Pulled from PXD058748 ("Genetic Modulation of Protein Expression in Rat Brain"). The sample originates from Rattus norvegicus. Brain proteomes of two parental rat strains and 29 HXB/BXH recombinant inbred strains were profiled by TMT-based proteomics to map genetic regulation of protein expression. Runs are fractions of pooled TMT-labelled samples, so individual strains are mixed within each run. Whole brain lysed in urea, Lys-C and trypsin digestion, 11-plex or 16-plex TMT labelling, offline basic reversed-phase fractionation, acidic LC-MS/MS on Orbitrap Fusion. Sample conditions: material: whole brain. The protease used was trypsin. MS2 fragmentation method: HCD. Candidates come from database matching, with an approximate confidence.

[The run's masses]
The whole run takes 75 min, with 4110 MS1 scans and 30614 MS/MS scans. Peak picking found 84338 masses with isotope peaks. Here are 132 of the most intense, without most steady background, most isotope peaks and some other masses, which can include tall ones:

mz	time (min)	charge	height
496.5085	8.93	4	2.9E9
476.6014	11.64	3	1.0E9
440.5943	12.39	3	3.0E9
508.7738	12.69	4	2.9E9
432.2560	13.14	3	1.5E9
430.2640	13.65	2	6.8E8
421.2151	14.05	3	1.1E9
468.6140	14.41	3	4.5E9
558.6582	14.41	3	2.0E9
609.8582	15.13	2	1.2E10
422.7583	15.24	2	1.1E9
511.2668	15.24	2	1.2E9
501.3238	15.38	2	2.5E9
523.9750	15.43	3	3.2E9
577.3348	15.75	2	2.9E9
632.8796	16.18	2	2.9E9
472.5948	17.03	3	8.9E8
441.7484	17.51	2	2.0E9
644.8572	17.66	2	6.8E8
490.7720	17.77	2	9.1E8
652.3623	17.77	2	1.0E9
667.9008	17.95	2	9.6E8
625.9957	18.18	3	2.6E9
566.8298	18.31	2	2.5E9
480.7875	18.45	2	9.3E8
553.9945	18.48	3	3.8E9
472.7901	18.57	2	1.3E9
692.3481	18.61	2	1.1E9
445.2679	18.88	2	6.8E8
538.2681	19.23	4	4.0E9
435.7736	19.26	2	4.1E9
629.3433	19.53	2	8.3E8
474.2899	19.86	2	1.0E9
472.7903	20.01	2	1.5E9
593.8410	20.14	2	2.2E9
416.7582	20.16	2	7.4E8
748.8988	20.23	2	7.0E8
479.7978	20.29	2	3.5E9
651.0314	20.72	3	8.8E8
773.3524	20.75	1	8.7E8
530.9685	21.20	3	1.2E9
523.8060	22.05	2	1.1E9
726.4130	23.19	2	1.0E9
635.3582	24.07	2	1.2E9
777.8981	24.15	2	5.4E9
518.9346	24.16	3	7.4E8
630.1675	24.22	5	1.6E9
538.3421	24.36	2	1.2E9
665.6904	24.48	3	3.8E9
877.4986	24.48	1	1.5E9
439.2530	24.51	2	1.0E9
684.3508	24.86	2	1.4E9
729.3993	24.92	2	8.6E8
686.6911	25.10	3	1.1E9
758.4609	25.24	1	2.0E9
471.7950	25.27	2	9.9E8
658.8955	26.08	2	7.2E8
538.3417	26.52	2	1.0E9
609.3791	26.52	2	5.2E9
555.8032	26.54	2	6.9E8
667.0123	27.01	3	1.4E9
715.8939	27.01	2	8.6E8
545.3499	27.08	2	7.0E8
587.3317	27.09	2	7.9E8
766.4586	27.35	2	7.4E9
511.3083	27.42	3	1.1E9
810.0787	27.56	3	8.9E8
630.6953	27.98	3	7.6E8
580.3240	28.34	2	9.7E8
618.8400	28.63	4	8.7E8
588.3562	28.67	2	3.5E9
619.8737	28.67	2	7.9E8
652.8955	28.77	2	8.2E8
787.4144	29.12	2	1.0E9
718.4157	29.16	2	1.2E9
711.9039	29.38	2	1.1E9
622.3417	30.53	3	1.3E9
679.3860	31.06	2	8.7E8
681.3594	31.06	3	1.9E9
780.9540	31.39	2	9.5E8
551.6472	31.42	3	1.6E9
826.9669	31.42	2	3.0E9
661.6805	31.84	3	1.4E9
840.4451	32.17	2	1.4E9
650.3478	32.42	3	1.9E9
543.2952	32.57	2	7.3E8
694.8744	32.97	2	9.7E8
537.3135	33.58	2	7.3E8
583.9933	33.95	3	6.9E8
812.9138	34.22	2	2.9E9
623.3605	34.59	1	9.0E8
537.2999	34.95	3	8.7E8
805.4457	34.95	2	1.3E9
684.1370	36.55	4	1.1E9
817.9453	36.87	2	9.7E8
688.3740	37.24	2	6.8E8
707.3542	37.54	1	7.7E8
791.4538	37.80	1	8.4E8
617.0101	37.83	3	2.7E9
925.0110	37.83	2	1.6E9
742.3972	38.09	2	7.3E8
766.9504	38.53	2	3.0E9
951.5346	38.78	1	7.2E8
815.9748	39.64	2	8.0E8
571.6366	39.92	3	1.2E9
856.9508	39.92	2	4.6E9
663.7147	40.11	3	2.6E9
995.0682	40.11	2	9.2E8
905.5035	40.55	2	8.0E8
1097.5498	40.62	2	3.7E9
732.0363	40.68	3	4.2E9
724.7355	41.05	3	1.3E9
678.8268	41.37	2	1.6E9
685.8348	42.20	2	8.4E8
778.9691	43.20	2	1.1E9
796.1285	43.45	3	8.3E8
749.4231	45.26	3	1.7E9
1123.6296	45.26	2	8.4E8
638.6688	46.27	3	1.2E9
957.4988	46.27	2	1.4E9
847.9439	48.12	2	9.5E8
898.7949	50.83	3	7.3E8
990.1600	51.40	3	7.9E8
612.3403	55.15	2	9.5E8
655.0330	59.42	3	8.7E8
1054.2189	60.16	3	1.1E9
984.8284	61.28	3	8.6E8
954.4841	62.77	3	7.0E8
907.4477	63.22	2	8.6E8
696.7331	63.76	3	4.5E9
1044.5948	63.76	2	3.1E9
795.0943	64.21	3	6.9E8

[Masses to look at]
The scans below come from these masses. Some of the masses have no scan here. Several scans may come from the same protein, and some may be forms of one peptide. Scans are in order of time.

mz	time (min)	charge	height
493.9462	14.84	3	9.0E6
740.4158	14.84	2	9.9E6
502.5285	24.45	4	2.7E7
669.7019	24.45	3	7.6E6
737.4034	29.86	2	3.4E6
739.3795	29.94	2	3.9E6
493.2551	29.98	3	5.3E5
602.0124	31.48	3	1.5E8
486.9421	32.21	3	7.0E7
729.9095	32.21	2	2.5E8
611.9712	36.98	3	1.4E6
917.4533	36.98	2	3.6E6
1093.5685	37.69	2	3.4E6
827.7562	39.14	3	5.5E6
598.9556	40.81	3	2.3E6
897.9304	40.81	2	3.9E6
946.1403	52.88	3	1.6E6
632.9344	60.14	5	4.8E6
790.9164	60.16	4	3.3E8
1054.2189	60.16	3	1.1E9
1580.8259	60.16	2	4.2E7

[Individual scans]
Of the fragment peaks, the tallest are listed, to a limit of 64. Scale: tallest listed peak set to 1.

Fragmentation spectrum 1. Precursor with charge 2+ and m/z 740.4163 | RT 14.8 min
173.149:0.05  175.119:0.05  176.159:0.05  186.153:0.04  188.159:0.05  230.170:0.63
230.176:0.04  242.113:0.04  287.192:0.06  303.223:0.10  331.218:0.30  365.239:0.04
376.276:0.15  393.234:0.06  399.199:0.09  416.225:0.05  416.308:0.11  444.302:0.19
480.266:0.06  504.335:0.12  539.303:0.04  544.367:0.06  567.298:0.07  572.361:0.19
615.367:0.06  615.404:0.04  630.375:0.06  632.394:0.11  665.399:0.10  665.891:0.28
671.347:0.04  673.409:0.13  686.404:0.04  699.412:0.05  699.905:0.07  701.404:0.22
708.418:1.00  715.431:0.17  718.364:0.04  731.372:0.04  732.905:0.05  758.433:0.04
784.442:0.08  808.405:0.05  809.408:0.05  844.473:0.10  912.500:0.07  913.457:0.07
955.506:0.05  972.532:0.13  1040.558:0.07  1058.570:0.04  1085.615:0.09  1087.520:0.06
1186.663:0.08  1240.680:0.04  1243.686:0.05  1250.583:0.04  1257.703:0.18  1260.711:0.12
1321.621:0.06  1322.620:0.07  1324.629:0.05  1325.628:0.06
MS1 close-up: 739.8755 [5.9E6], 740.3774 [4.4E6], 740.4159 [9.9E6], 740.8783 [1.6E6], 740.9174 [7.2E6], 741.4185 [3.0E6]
Top candidate: (tmt)-TIQEM(ox)QQK(tmt) (confidence 99%)
Source protein: Alpha-actinin-4 (Actn4, Q9QXQ0)
Ion assignments: 230.170 whole tag | 303.223 a1 | 331.218 b1 | 376.276 y1 | 416.308 a2 | 444.302 b2 | 504.335 y2 | 544.367 a3 | 572.361 b3 | 615.367 y3-NH3 | 632.394 y3 | 673.409 a4 | 701.404 b4 | 708.418 precursor-CH4SO++ | 715.431 y4-CH4SO | 784.442 b5-CH4SO | 844.473 y5-CH4SO | 912.500 b6-CH4SO | 972.532 y6-CH4SO | 1040.558 b7-CH4SO | 1085.615 y7-CH4SO

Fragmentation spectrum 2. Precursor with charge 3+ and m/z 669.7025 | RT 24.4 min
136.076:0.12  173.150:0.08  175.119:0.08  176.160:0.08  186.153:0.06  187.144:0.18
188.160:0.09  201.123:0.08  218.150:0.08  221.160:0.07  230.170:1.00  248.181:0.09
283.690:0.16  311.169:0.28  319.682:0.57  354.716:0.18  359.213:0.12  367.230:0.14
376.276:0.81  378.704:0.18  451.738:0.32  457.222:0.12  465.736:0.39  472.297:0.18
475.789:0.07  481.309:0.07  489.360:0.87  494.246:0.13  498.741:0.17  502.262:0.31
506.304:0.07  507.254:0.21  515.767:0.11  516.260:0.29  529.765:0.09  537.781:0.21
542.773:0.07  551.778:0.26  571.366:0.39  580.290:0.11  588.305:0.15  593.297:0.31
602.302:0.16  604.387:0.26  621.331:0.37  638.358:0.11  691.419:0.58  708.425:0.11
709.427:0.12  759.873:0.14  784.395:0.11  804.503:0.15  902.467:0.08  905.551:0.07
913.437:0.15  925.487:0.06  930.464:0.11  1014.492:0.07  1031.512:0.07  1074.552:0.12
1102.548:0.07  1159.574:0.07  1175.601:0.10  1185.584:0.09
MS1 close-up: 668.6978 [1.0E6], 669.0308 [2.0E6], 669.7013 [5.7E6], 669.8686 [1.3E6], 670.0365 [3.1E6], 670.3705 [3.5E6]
Top candidate: (tmt)-HRDYETATLSDIK(tmt) (confidence 99%)
Source protein: Alpha-actinin-4 (Actn4, Q9QXQ0)
Ion assignments: 136.076 immonium Y | 201.123 int. LS | 230.170 whole tag | 311.169 b3-NH3++ | 319.682 b3++ | 367.230 b1 | 376.276 y1 | 457.222 b5-NH3++ | 465.736 b5++ | 489.360 y2 | 506.304 b2-NH3 | 507.254 b6-H2O++ | 516.260 b6++ | 542.773 b7-H2O++ | 551.778 b7++ | 593.297 b8-H2O++ | 602.302 b8++ | 604.387 y3 | 621.331 b3-NH3 | 638.358 b3 | 691.419 y4 | 759.873 b11++ | 784.395 b4-NH3 | 804.503 y5 | 902.467 a5 | 905.551 y6 | 913.437 b5-NH3 | 930.464 b5 | 1014.492 b6-NH3 | 1031.512 b6 | 1074.552 a7 | 1102.548 b7 | 1185.584 b8-H2O

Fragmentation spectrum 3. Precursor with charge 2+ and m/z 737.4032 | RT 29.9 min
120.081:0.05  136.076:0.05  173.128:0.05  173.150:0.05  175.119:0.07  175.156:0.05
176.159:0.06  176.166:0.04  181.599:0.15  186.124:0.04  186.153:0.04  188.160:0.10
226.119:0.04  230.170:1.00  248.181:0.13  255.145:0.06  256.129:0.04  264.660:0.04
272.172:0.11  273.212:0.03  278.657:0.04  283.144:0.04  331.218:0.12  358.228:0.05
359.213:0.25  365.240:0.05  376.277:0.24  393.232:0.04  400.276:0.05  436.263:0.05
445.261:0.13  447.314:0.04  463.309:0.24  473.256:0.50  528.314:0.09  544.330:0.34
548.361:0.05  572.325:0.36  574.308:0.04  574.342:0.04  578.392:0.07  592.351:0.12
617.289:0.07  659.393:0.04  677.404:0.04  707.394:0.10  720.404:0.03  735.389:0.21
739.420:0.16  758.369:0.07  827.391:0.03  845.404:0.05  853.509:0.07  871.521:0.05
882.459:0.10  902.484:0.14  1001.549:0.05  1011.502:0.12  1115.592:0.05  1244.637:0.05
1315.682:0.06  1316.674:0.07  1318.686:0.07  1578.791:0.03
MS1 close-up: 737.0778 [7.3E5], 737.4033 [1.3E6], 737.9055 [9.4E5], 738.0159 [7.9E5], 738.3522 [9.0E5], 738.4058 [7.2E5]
Top candidate: (tmt)-ENVYFESK(tmt) (confidence 99%)
Source protein: Alpha-catulin (Ctnnal1, D4A739)
Ion assignments: 120.081 immonium F | 136.076 immonium Y | 230.170 whole tag | 331.218 a1 | 359.213 b1 | 376.277 y1 | 445.261 a2 | 463.309 y2 | 473.256 b2 | 544.330 a3 | 572.325 b3 | 574.342 y3-H2O | 592.351 y3 | 707.394 a4 | 735.389 b4 | 739.420 y4 | 882.459 b5 | 902.484 y5 | 1001.549 y6 | 1011.502 b6 | 1115.592 y7

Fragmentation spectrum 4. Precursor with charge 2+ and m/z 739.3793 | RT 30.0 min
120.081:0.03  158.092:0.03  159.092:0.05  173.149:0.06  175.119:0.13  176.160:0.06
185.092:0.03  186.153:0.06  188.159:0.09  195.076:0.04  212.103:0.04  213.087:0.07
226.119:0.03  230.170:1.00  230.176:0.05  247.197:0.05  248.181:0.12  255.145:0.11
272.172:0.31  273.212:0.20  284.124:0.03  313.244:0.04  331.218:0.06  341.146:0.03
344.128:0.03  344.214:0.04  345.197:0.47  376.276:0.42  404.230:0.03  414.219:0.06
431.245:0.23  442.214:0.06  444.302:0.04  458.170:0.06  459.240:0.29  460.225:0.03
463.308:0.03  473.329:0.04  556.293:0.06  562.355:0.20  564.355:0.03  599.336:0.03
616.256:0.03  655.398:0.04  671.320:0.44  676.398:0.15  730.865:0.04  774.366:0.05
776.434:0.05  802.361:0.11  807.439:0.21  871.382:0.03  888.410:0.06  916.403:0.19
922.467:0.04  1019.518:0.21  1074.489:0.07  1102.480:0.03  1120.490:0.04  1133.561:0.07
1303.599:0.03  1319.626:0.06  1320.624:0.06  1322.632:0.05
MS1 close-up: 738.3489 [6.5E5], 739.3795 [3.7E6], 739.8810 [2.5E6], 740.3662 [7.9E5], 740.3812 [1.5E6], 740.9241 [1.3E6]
Top candidate: (tmt)-DNPDMNWK(tmt) (confidence 99%)
Source protein: DnaJ heat shock protein family (Hsp40) member C13 (Dnajc13, A0A8I6AFJ7)
Ion assignments: 159.092 immonium W | 185.092 int. PD-CO | 212.103 int. NP | 213.087 int. PD | 230.170 whole tag | 344.128 int. PDM | 345.197 b1 | 376.276 y1 | 431.245 a2 | 442.214 b2-NH3 | 458.170 int. NPDM | 459.240 b2 | 556.293 b3 | 562.355 y2 | 671.320 b4 | 676.398 y3 | 730.865 precursor-NH3++ | 774.366 a5 | 802.361 b5 | 807.439 y4 | 888.410 a6 | 916.403 b6 | 922.467 y5 | 1019.518 y6 | 1074.489 a7 | 1102.480 b7 | 1133.561 y7

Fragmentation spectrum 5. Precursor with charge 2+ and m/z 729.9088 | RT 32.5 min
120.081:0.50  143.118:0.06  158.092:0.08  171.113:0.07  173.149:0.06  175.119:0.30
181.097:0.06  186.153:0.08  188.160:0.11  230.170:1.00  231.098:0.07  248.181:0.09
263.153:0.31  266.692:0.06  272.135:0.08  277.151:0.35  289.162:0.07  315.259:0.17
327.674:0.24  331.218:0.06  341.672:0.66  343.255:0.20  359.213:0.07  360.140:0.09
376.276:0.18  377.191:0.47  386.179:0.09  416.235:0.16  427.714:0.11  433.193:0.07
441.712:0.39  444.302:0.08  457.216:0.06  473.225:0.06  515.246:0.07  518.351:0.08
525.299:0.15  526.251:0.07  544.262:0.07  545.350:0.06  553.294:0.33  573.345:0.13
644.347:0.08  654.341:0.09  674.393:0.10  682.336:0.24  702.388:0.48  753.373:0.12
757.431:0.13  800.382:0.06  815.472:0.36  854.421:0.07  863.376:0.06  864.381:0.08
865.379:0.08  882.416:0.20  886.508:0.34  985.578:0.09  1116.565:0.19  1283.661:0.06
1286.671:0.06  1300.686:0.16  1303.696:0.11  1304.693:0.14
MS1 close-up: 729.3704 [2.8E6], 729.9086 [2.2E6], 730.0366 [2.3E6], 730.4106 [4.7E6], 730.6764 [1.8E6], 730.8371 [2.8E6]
Top candidate: (tmt)-LTEELAVANNR (confidence 99%)
Source protein: Protein RUFY3 (Rufy3, Q5FVJ0)
Ion assignments: 158.092 y1-NH3 | 175.119 y1 | 230.170 whole tag | 272.135 y2-NH3 | 289.162 y2 | 315.259 a1 | 343.255 b1 | 360.140 int. TEE | 386.179 y3-NH3 | 444.302 b2 | 457.216 y4-NH3 | 473.225 int. TEEL | 545.350 a3 | 573.345 b3 | 644.347 y6 | 674.393 a4 | 702.388 b4 | 757.431 y7 | 815.472 b5 | 886.508 b6 | 985.578 b7 | 1116.565 y10

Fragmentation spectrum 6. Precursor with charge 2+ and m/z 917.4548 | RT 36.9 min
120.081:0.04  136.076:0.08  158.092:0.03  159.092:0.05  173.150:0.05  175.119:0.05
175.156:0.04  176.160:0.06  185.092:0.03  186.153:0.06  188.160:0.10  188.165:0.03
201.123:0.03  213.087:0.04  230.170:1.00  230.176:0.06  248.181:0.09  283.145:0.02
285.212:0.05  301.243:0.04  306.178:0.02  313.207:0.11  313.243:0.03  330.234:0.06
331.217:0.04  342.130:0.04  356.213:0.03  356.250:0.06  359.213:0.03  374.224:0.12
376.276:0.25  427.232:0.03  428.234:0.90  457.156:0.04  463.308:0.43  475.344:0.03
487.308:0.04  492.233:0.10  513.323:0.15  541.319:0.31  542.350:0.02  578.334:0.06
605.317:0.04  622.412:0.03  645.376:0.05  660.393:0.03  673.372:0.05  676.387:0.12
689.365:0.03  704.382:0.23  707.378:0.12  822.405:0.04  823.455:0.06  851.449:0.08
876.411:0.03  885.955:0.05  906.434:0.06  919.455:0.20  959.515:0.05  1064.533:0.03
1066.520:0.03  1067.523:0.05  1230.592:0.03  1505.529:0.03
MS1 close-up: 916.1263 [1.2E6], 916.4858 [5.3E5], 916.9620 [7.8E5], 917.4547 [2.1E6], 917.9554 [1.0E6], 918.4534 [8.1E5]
Top candidate: (tmt)-M(ox)DIYFPDEDSK(tmt) (confidence 99%)
Source protein: Kynurenine formamidase (Afmid, M0RC77)
Ion assignments: 120.081 immonium F | 136.076 immonium Y | 230.170 whole tag | 342.130 int. PDE | 376.276 y1 | 428.234 b2-CH4SO | 457.156 int. PDED | 463.308 y2 | 492.233 b2 | 541.319 b3-CH4SO | 578.334 y3 | 605.317 b3 | 689.365 y4-H2O | 704.382 b4-CH4SO | 707.378 y4 | 822.405 y5 | 851.449 b5-CH4SO | 919.455 y6 | 1066.520 y7

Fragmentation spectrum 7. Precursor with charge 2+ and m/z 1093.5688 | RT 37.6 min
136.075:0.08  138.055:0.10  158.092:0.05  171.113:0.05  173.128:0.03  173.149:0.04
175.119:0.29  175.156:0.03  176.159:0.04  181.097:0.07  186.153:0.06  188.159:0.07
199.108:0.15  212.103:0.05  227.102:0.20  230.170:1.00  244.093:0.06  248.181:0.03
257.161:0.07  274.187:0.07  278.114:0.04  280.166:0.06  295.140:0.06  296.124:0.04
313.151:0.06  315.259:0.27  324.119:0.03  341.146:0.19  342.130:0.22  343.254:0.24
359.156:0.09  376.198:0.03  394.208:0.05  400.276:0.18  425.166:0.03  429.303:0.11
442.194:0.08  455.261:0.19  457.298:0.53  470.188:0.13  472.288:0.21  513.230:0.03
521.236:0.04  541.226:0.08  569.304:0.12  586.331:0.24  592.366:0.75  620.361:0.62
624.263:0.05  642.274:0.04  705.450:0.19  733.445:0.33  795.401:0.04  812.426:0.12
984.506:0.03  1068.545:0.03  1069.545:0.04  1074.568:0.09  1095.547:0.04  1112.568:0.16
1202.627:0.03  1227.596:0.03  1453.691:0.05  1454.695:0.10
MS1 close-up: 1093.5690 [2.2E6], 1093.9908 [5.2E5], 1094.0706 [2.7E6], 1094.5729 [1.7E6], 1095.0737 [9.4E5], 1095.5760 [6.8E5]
Top candidate: (tmt)-LGGYLPEDQATPENPTVR (confidence 99%)
Source protein: DnaJ heat shock protein family (Hsp40) member C13 (Dnajc13, A0A8I6AFJ7)
Ion assignments: 136.075 immonium Y | 158.092 y1-NH3 | 171.113 int. TP-CO | 175.119 y1 | 181.097 int. TP-H2O | 199.108 int. TP | 212.103 int. NP | 227.102 int. PE | 230.170 whole tag | 244.093 int. DQ | 257.161 y2-NH3 | 274.187 y2 | 278.114 int. GGY | 295.140 int. NPT-H2O | 313.151 int. NPT | 315.259 a1 | 324.119 int. PED-H2O | 341.146 int. PEN | 342.130 int. PED | 343.254 b1 | 400.276 b2 | 429.303 a3 | 442.194 int. TPEN | 455.261 y4-NH3 | 457.298 b3 | 470.188 int. PEDQ | 472.288 y4 | 541.226 int. PEDQA | 569.304 y5-NH3 | 586.331 y5 | 592.366 a4 | 620.361 b4 | 642.274 int. PEDQAT | 705.450 a5 | 733.445 b5 | 795.401 y7-NH3 | 812.426 y7 | 984.506 y9 | 1074.568 b8 | 1095.547 y10-NH3 | 1112.568 y10 | 1202.627 b9 | 1227.596 y11 | 1453.691 y13

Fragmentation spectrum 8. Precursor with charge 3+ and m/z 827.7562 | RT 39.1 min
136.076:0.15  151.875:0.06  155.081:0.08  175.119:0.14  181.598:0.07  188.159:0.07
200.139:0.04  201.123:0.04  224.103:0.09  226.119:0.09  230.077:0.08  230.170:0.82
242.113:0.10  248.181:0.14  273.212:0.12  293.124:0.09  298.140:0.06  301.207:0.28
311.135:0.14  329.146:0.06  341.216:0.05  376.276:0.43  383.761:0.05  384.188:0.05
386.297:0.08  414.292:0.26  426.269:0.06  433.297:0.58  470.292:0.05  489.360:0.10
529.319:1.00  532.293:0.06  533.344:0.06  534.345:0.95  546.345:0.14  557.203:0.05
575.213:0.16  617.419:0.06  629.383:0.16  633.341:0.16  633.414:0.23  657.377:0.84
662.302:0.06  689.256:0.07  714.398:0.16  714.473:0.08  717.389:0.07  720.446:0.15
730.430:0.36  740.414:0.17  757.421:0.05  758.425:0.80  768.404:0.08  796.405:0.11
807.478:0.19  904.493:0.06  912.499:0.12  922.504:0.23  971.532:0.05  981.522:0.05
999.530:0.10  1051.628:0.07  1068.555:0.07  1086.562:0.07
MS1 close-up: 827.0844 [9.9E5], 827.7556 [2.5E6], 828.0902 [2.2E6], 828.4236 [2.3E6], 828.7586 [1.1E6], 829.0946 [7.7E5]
Top candidate: (tmt)-ALDQTPGSSMDNLDSSVTGK(tmt) (confidence 99%)
Source protein: Roundabout guidance receptor 2 (Robo2, A0ABK0KW91)
Ion assignments: 155.081 int. PG | 201.123 int. VT | 224.103 int. PGS-H2O | 230.077 int. DN | 230.170 whole tag | 242.113 int. PGS | 273.212 a1 | 301.207 b1 | 329.146 int. PGSS | 376.276 y1 | 384.188 int. QTPG | 386.297 a2 | 414.292 b2 | 433.297 y2 | 529.319 b3 | 534.345 y3 | 575.213 int. PGSSMD | 629.383 a4 | 633.414 y4 | 657.377 b4 | 720.446 y5 | 730.430 a5 | 740.414 b5-H2O | 758.425 b5 | 807.478 y6 | 904.493 y7-H2O | 912.499 b7 | 922.504 y7 | 971.532 a8 | 981.522 b8-H2O | 999.530 b8 | 1068.555 b9-H2O | 1086.562 b9

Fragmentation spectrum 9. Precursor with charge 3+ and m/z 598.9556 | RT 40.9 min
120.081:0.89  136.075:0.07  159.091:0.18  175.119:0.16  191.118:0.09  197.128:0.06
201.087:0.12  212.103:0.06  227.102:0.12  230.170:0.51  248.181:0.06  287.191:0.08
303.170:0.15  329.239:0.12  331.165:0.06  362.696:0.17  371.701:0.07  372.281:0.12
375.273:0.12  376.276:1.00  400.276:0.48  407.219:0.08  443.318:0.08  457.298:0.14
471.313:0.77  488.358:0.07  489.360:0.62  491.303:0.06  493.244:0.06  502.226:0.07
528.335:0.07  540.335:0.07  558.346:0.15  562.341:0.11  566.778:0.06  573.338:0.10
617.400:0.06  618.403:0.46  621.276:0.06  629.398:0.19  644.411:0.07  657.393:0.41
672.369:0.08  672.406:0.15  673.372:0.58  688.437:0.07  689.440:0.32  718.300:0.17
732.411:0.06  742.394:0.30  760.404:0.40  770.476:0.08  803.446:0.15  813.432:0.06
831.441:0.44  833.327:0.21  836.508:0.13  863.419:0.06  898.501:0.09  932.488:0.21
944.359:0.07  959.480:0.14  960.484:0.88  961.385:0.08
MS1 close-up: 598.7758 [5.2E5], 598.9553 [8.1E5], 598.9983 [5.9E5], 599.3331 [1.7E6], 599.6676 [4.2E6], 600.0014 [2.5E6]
Top candidate: (tmt)-VAAWLQDSEEM(ox)DR (confidence 99%)
Source protein: Oxysterol-binding protein (Osbpl6, D4A0F3)
Ion assignments: 159.091 immonium W | 175.119 y1 | 230.170 whole tag | 329.239 b1 | 372.281 a2 | 400.276 b2 | 443.318 a3 | 471.313 b3 | 502.226 y4-CH4SO | 629.398 a4 | 657.393 b4 | 718.300 y6-CH4SO | 770.476 b5 | 833.327 y7-CH4SO | 961.385 y8-CH4SO

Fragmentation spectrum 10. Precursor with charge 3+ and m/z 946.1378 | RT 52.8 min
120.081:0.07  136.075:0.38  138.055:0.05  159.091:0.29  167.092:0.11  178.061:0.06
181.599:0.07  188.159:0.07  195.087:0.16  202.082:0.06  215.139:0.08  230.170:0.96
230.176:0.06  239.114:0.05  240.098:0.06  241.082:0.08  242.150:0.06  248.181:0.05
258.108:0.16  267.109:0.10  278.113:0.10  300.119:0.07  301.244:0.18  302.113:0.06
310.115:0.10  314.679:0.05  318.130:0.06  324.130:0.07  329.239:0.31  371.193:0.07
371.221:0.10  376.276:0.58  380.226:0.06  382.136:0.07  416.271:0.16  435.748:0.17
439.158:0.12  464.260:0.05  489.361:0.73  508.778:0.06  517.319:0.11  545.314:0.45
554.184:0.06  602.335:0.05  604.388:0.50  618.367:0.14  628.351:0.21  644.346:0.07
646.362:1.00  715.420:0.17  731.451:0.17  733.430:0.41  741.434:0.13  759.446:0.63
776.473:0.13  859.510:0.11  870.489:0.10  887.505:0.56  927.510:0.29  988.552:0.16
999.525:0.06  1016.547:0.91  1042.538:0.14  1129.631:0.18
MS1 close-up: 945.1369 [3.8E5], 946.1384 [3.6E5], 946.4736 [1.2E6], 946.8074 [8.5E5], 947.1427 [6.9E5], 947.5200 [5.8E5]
Top candidate: (tmt)-VSETLQEIYNSDWDGHEDLK(tmt) (confidence 99%)
Source protein: Bridging integrator 2 (Bin2, Q68FR2)
Ion assignments: 136.075 immonium Y | 159.091 immonium W | 167.092 int. GH-CO | 195.087 int. GH | 202.082 int. NS | 215.139 int. TL | 230.170 whole tag | 239.114 int. HE-CO | 240.098 int. QE-H2O | 242.150 int. LQ | 258.108 int. QE | 267.109 int. HE | 278.113 int. YN | 300.119 int. SET-H2O | 301.244 a1 | 302.113 int. DW | 310.115 int. DGH | 318.130 int. SET | 324.130 int. GHE | 329.239 b1 | 371.193 int. LQE | 376.276 y1 | 382.136 int. HED | 416.271 b2 | 435.748 y5++ | 439.158 int. DGHE | 464.260 y6++ | 489.361 y2 | 517.319 a3 | 545.314 b3 | 604.388 y3 | 618.367 a4 | 628.351 b4-H2O | 646.362 b4 | 715.420 y4-H2O | 731.451 a5 | 733.430 y4 | 741.434 b5-H2O | 759.446 b5 | 859.510 a6 | 870.489 y5 | 887.505 b6 | 927.510 y6 | 988.552 a7 | 999.525 b7-NH3 | 1016.547 b7 | 1042.538 y7 | 1129.631 b8

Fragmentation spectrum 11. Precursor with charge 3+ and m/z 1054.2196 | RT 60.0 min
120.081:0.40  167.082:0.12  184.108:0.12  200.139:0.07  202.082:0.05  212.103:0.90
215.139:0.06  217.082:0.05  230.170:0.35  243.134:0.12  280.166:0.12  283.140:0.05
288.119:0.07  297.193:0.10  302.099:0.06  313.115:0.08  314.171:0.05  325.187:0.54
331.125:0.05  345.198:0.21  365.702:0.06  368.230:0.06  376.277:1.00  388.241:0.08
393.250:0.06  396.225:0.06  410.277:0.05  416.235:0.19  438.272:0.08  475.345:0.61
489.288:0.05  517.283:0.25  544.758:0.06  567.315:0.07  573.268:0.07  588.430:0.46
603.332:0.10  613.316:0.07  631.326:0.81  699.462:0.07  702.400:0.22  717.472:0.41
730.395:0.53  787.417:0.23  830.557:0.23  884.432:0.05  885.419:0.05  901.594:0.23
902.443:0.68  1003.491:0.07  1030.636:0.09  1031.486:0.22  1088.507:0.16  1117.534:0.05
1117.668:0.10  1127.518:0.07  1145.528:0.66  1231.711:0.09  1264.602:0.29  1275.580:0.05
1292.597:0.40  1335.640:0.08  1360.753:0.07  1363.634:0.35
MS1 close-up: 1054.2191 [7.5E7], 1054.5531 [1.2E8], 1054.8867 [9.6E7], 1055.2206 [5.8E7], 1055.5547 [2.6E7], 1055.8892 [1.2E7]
Top candidate: (tmt)-DATNVGDEGGFAPNILENSEALELVK(tmt) (confidence 99%)
Source protein: Gamma-enolase (Eno2, P07323)
Ion assignments: 120.081 immonium F | 184.108 int. PN-CO | 202.082 int. NS | 212.103 int. PN | 215.139 int. LE-CO | 217.082 int. SE | 230.170 whole tag | 243.134 int. LE | 283.140 int. APN | 288.119 int. SEA | 302.099 int. GDE | 313.115 int. ENS-H2O | 314.171 int. EAL | 325.187 int. PNI | 331.125 int. ENS | 345.198 b1 | 376.277 y1 | 388.241 a2 | 396.225 int. APNI | 416.235 b2 | 438.272 int. PNIL | 475.345 y2 | 489.288 a3 | 517.283 b3 | 567.315 int. PNILE | 588.430 y3 | 603.332 a4 | 613.316 b4-H2O | 631.326 b4 | 699.462 y4-H2O | 702.400 a5 | 717.472 y4 | 730.395 b5 | 787.417 b6 | 830.557 y5 | 884.432 b7-H2O | 885.419 b7-NH3 | 901.594 y6 | 902.443 b7 | 1003.491 a8 | 1030.636 y7 | 1031.486 b8 | 1088.507 b9 | 1117.534 a10 | 1117.668 y8 | 1127.518 b10-H2O | 1145.528 b10 | 1231.711 y9 | 1264.602 a11 | 1275.580 b11-NH3 | 1292.597 b11 | 1335.640 a12 | 1360.753 y10 | 1363.634 b12

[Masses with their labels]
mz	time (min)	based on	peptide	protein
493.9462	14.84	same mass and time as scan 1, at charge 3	(tmt)-TIQEM(ox)QQK(tmt)	Actn4
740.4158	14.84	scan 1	(tmt)-TIQEM(ox)QQK(tmt)	Actn4
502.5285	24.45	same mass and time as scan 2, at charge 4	(tmt)-HRDYETATLSDIK(tmt)	Actn4
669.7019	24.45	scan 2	(tmt)-HRDYETATLSDIK(tmt)	Actn4
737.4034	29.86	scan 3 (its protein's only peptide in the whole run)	(tmt)-ENVYFESK(tmt)	Ctnnal1 (rests on one peptide)
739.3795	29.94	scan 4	(tmt)-DNPDMNWK(tmt)	Dnajc13
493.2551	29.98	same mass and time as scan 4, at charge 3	(tmt)-DNPDMNWK(tmt)	Dnajc13
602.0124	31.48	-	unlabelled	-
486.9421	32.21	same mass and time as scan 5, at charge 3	(tmt)-LTEELAVANNR	Rufy3
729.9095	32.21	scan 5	(tmt)-LTEELAVANNR	Rufy3
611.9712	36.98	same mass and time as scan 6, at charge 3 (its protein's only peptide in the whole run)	(tmt)-M(ox)DIYFPDEDSK(tmt)	Afmid (rests on one peptide)
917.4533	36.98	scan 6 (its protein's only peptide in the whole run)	(tmt)-M(ox)DIYFPDEDSK(tmt)	Afmid (rests on one peptide)
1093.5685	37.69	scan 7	(tmt)-LGGYLPEDQATPENPTVR	Dnajc13
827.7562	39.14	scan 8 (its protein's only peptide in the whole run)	(tmt)-ALDQTPGSSMDNLDSSVTGK(tmt)	Robo2 (rests on one peptide)
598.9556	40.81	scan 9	(tmt)-VAAWLQDSEEM(ox)DR	Osbpl6
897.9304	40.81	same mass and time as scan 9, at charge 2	(tmt)-VAAWLQDSEEM(ox)DR	Osbpl6
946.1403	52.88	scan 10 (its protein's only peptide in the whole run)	(tmt)-VSETLQEIYNSDWDGHEDLK(tmt)	Bin2 (rests on one peptide)
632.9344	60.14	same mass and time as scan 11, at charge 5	(tmt)-DATNVGDEGGFAPNILENSEALELVK(tmt)	Eno2
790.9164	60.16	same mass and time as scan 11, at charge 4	(tmt)-DATNVGDEGGFAPNILENSEALELVK(tmt)	Eno2
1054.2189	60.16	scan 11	(tmt)-DATNVGDEGGFAPNILENSEALELVK(tmt)	Eno2
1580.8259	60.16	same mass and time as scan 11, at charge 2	(tmt)-DATNVGDEGGFAPNILENSEALELVK(tmt)	Eno2

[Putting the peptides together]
- Scans 1 and 2: 2 peptides of Alpha-actinin-4 (Actn4, Q9QXQ0). These scans cover residues 324-331 and 438-450 of its 911 residues.
- Scans 4 and 7: 2 peptides of DnaJ heat shock protein family (Hsp40) member C13 (Dnajc13, A0A8I6AFJ7). These scans cover residues 1597-1614 and 1963-1970 of its 2251 residues.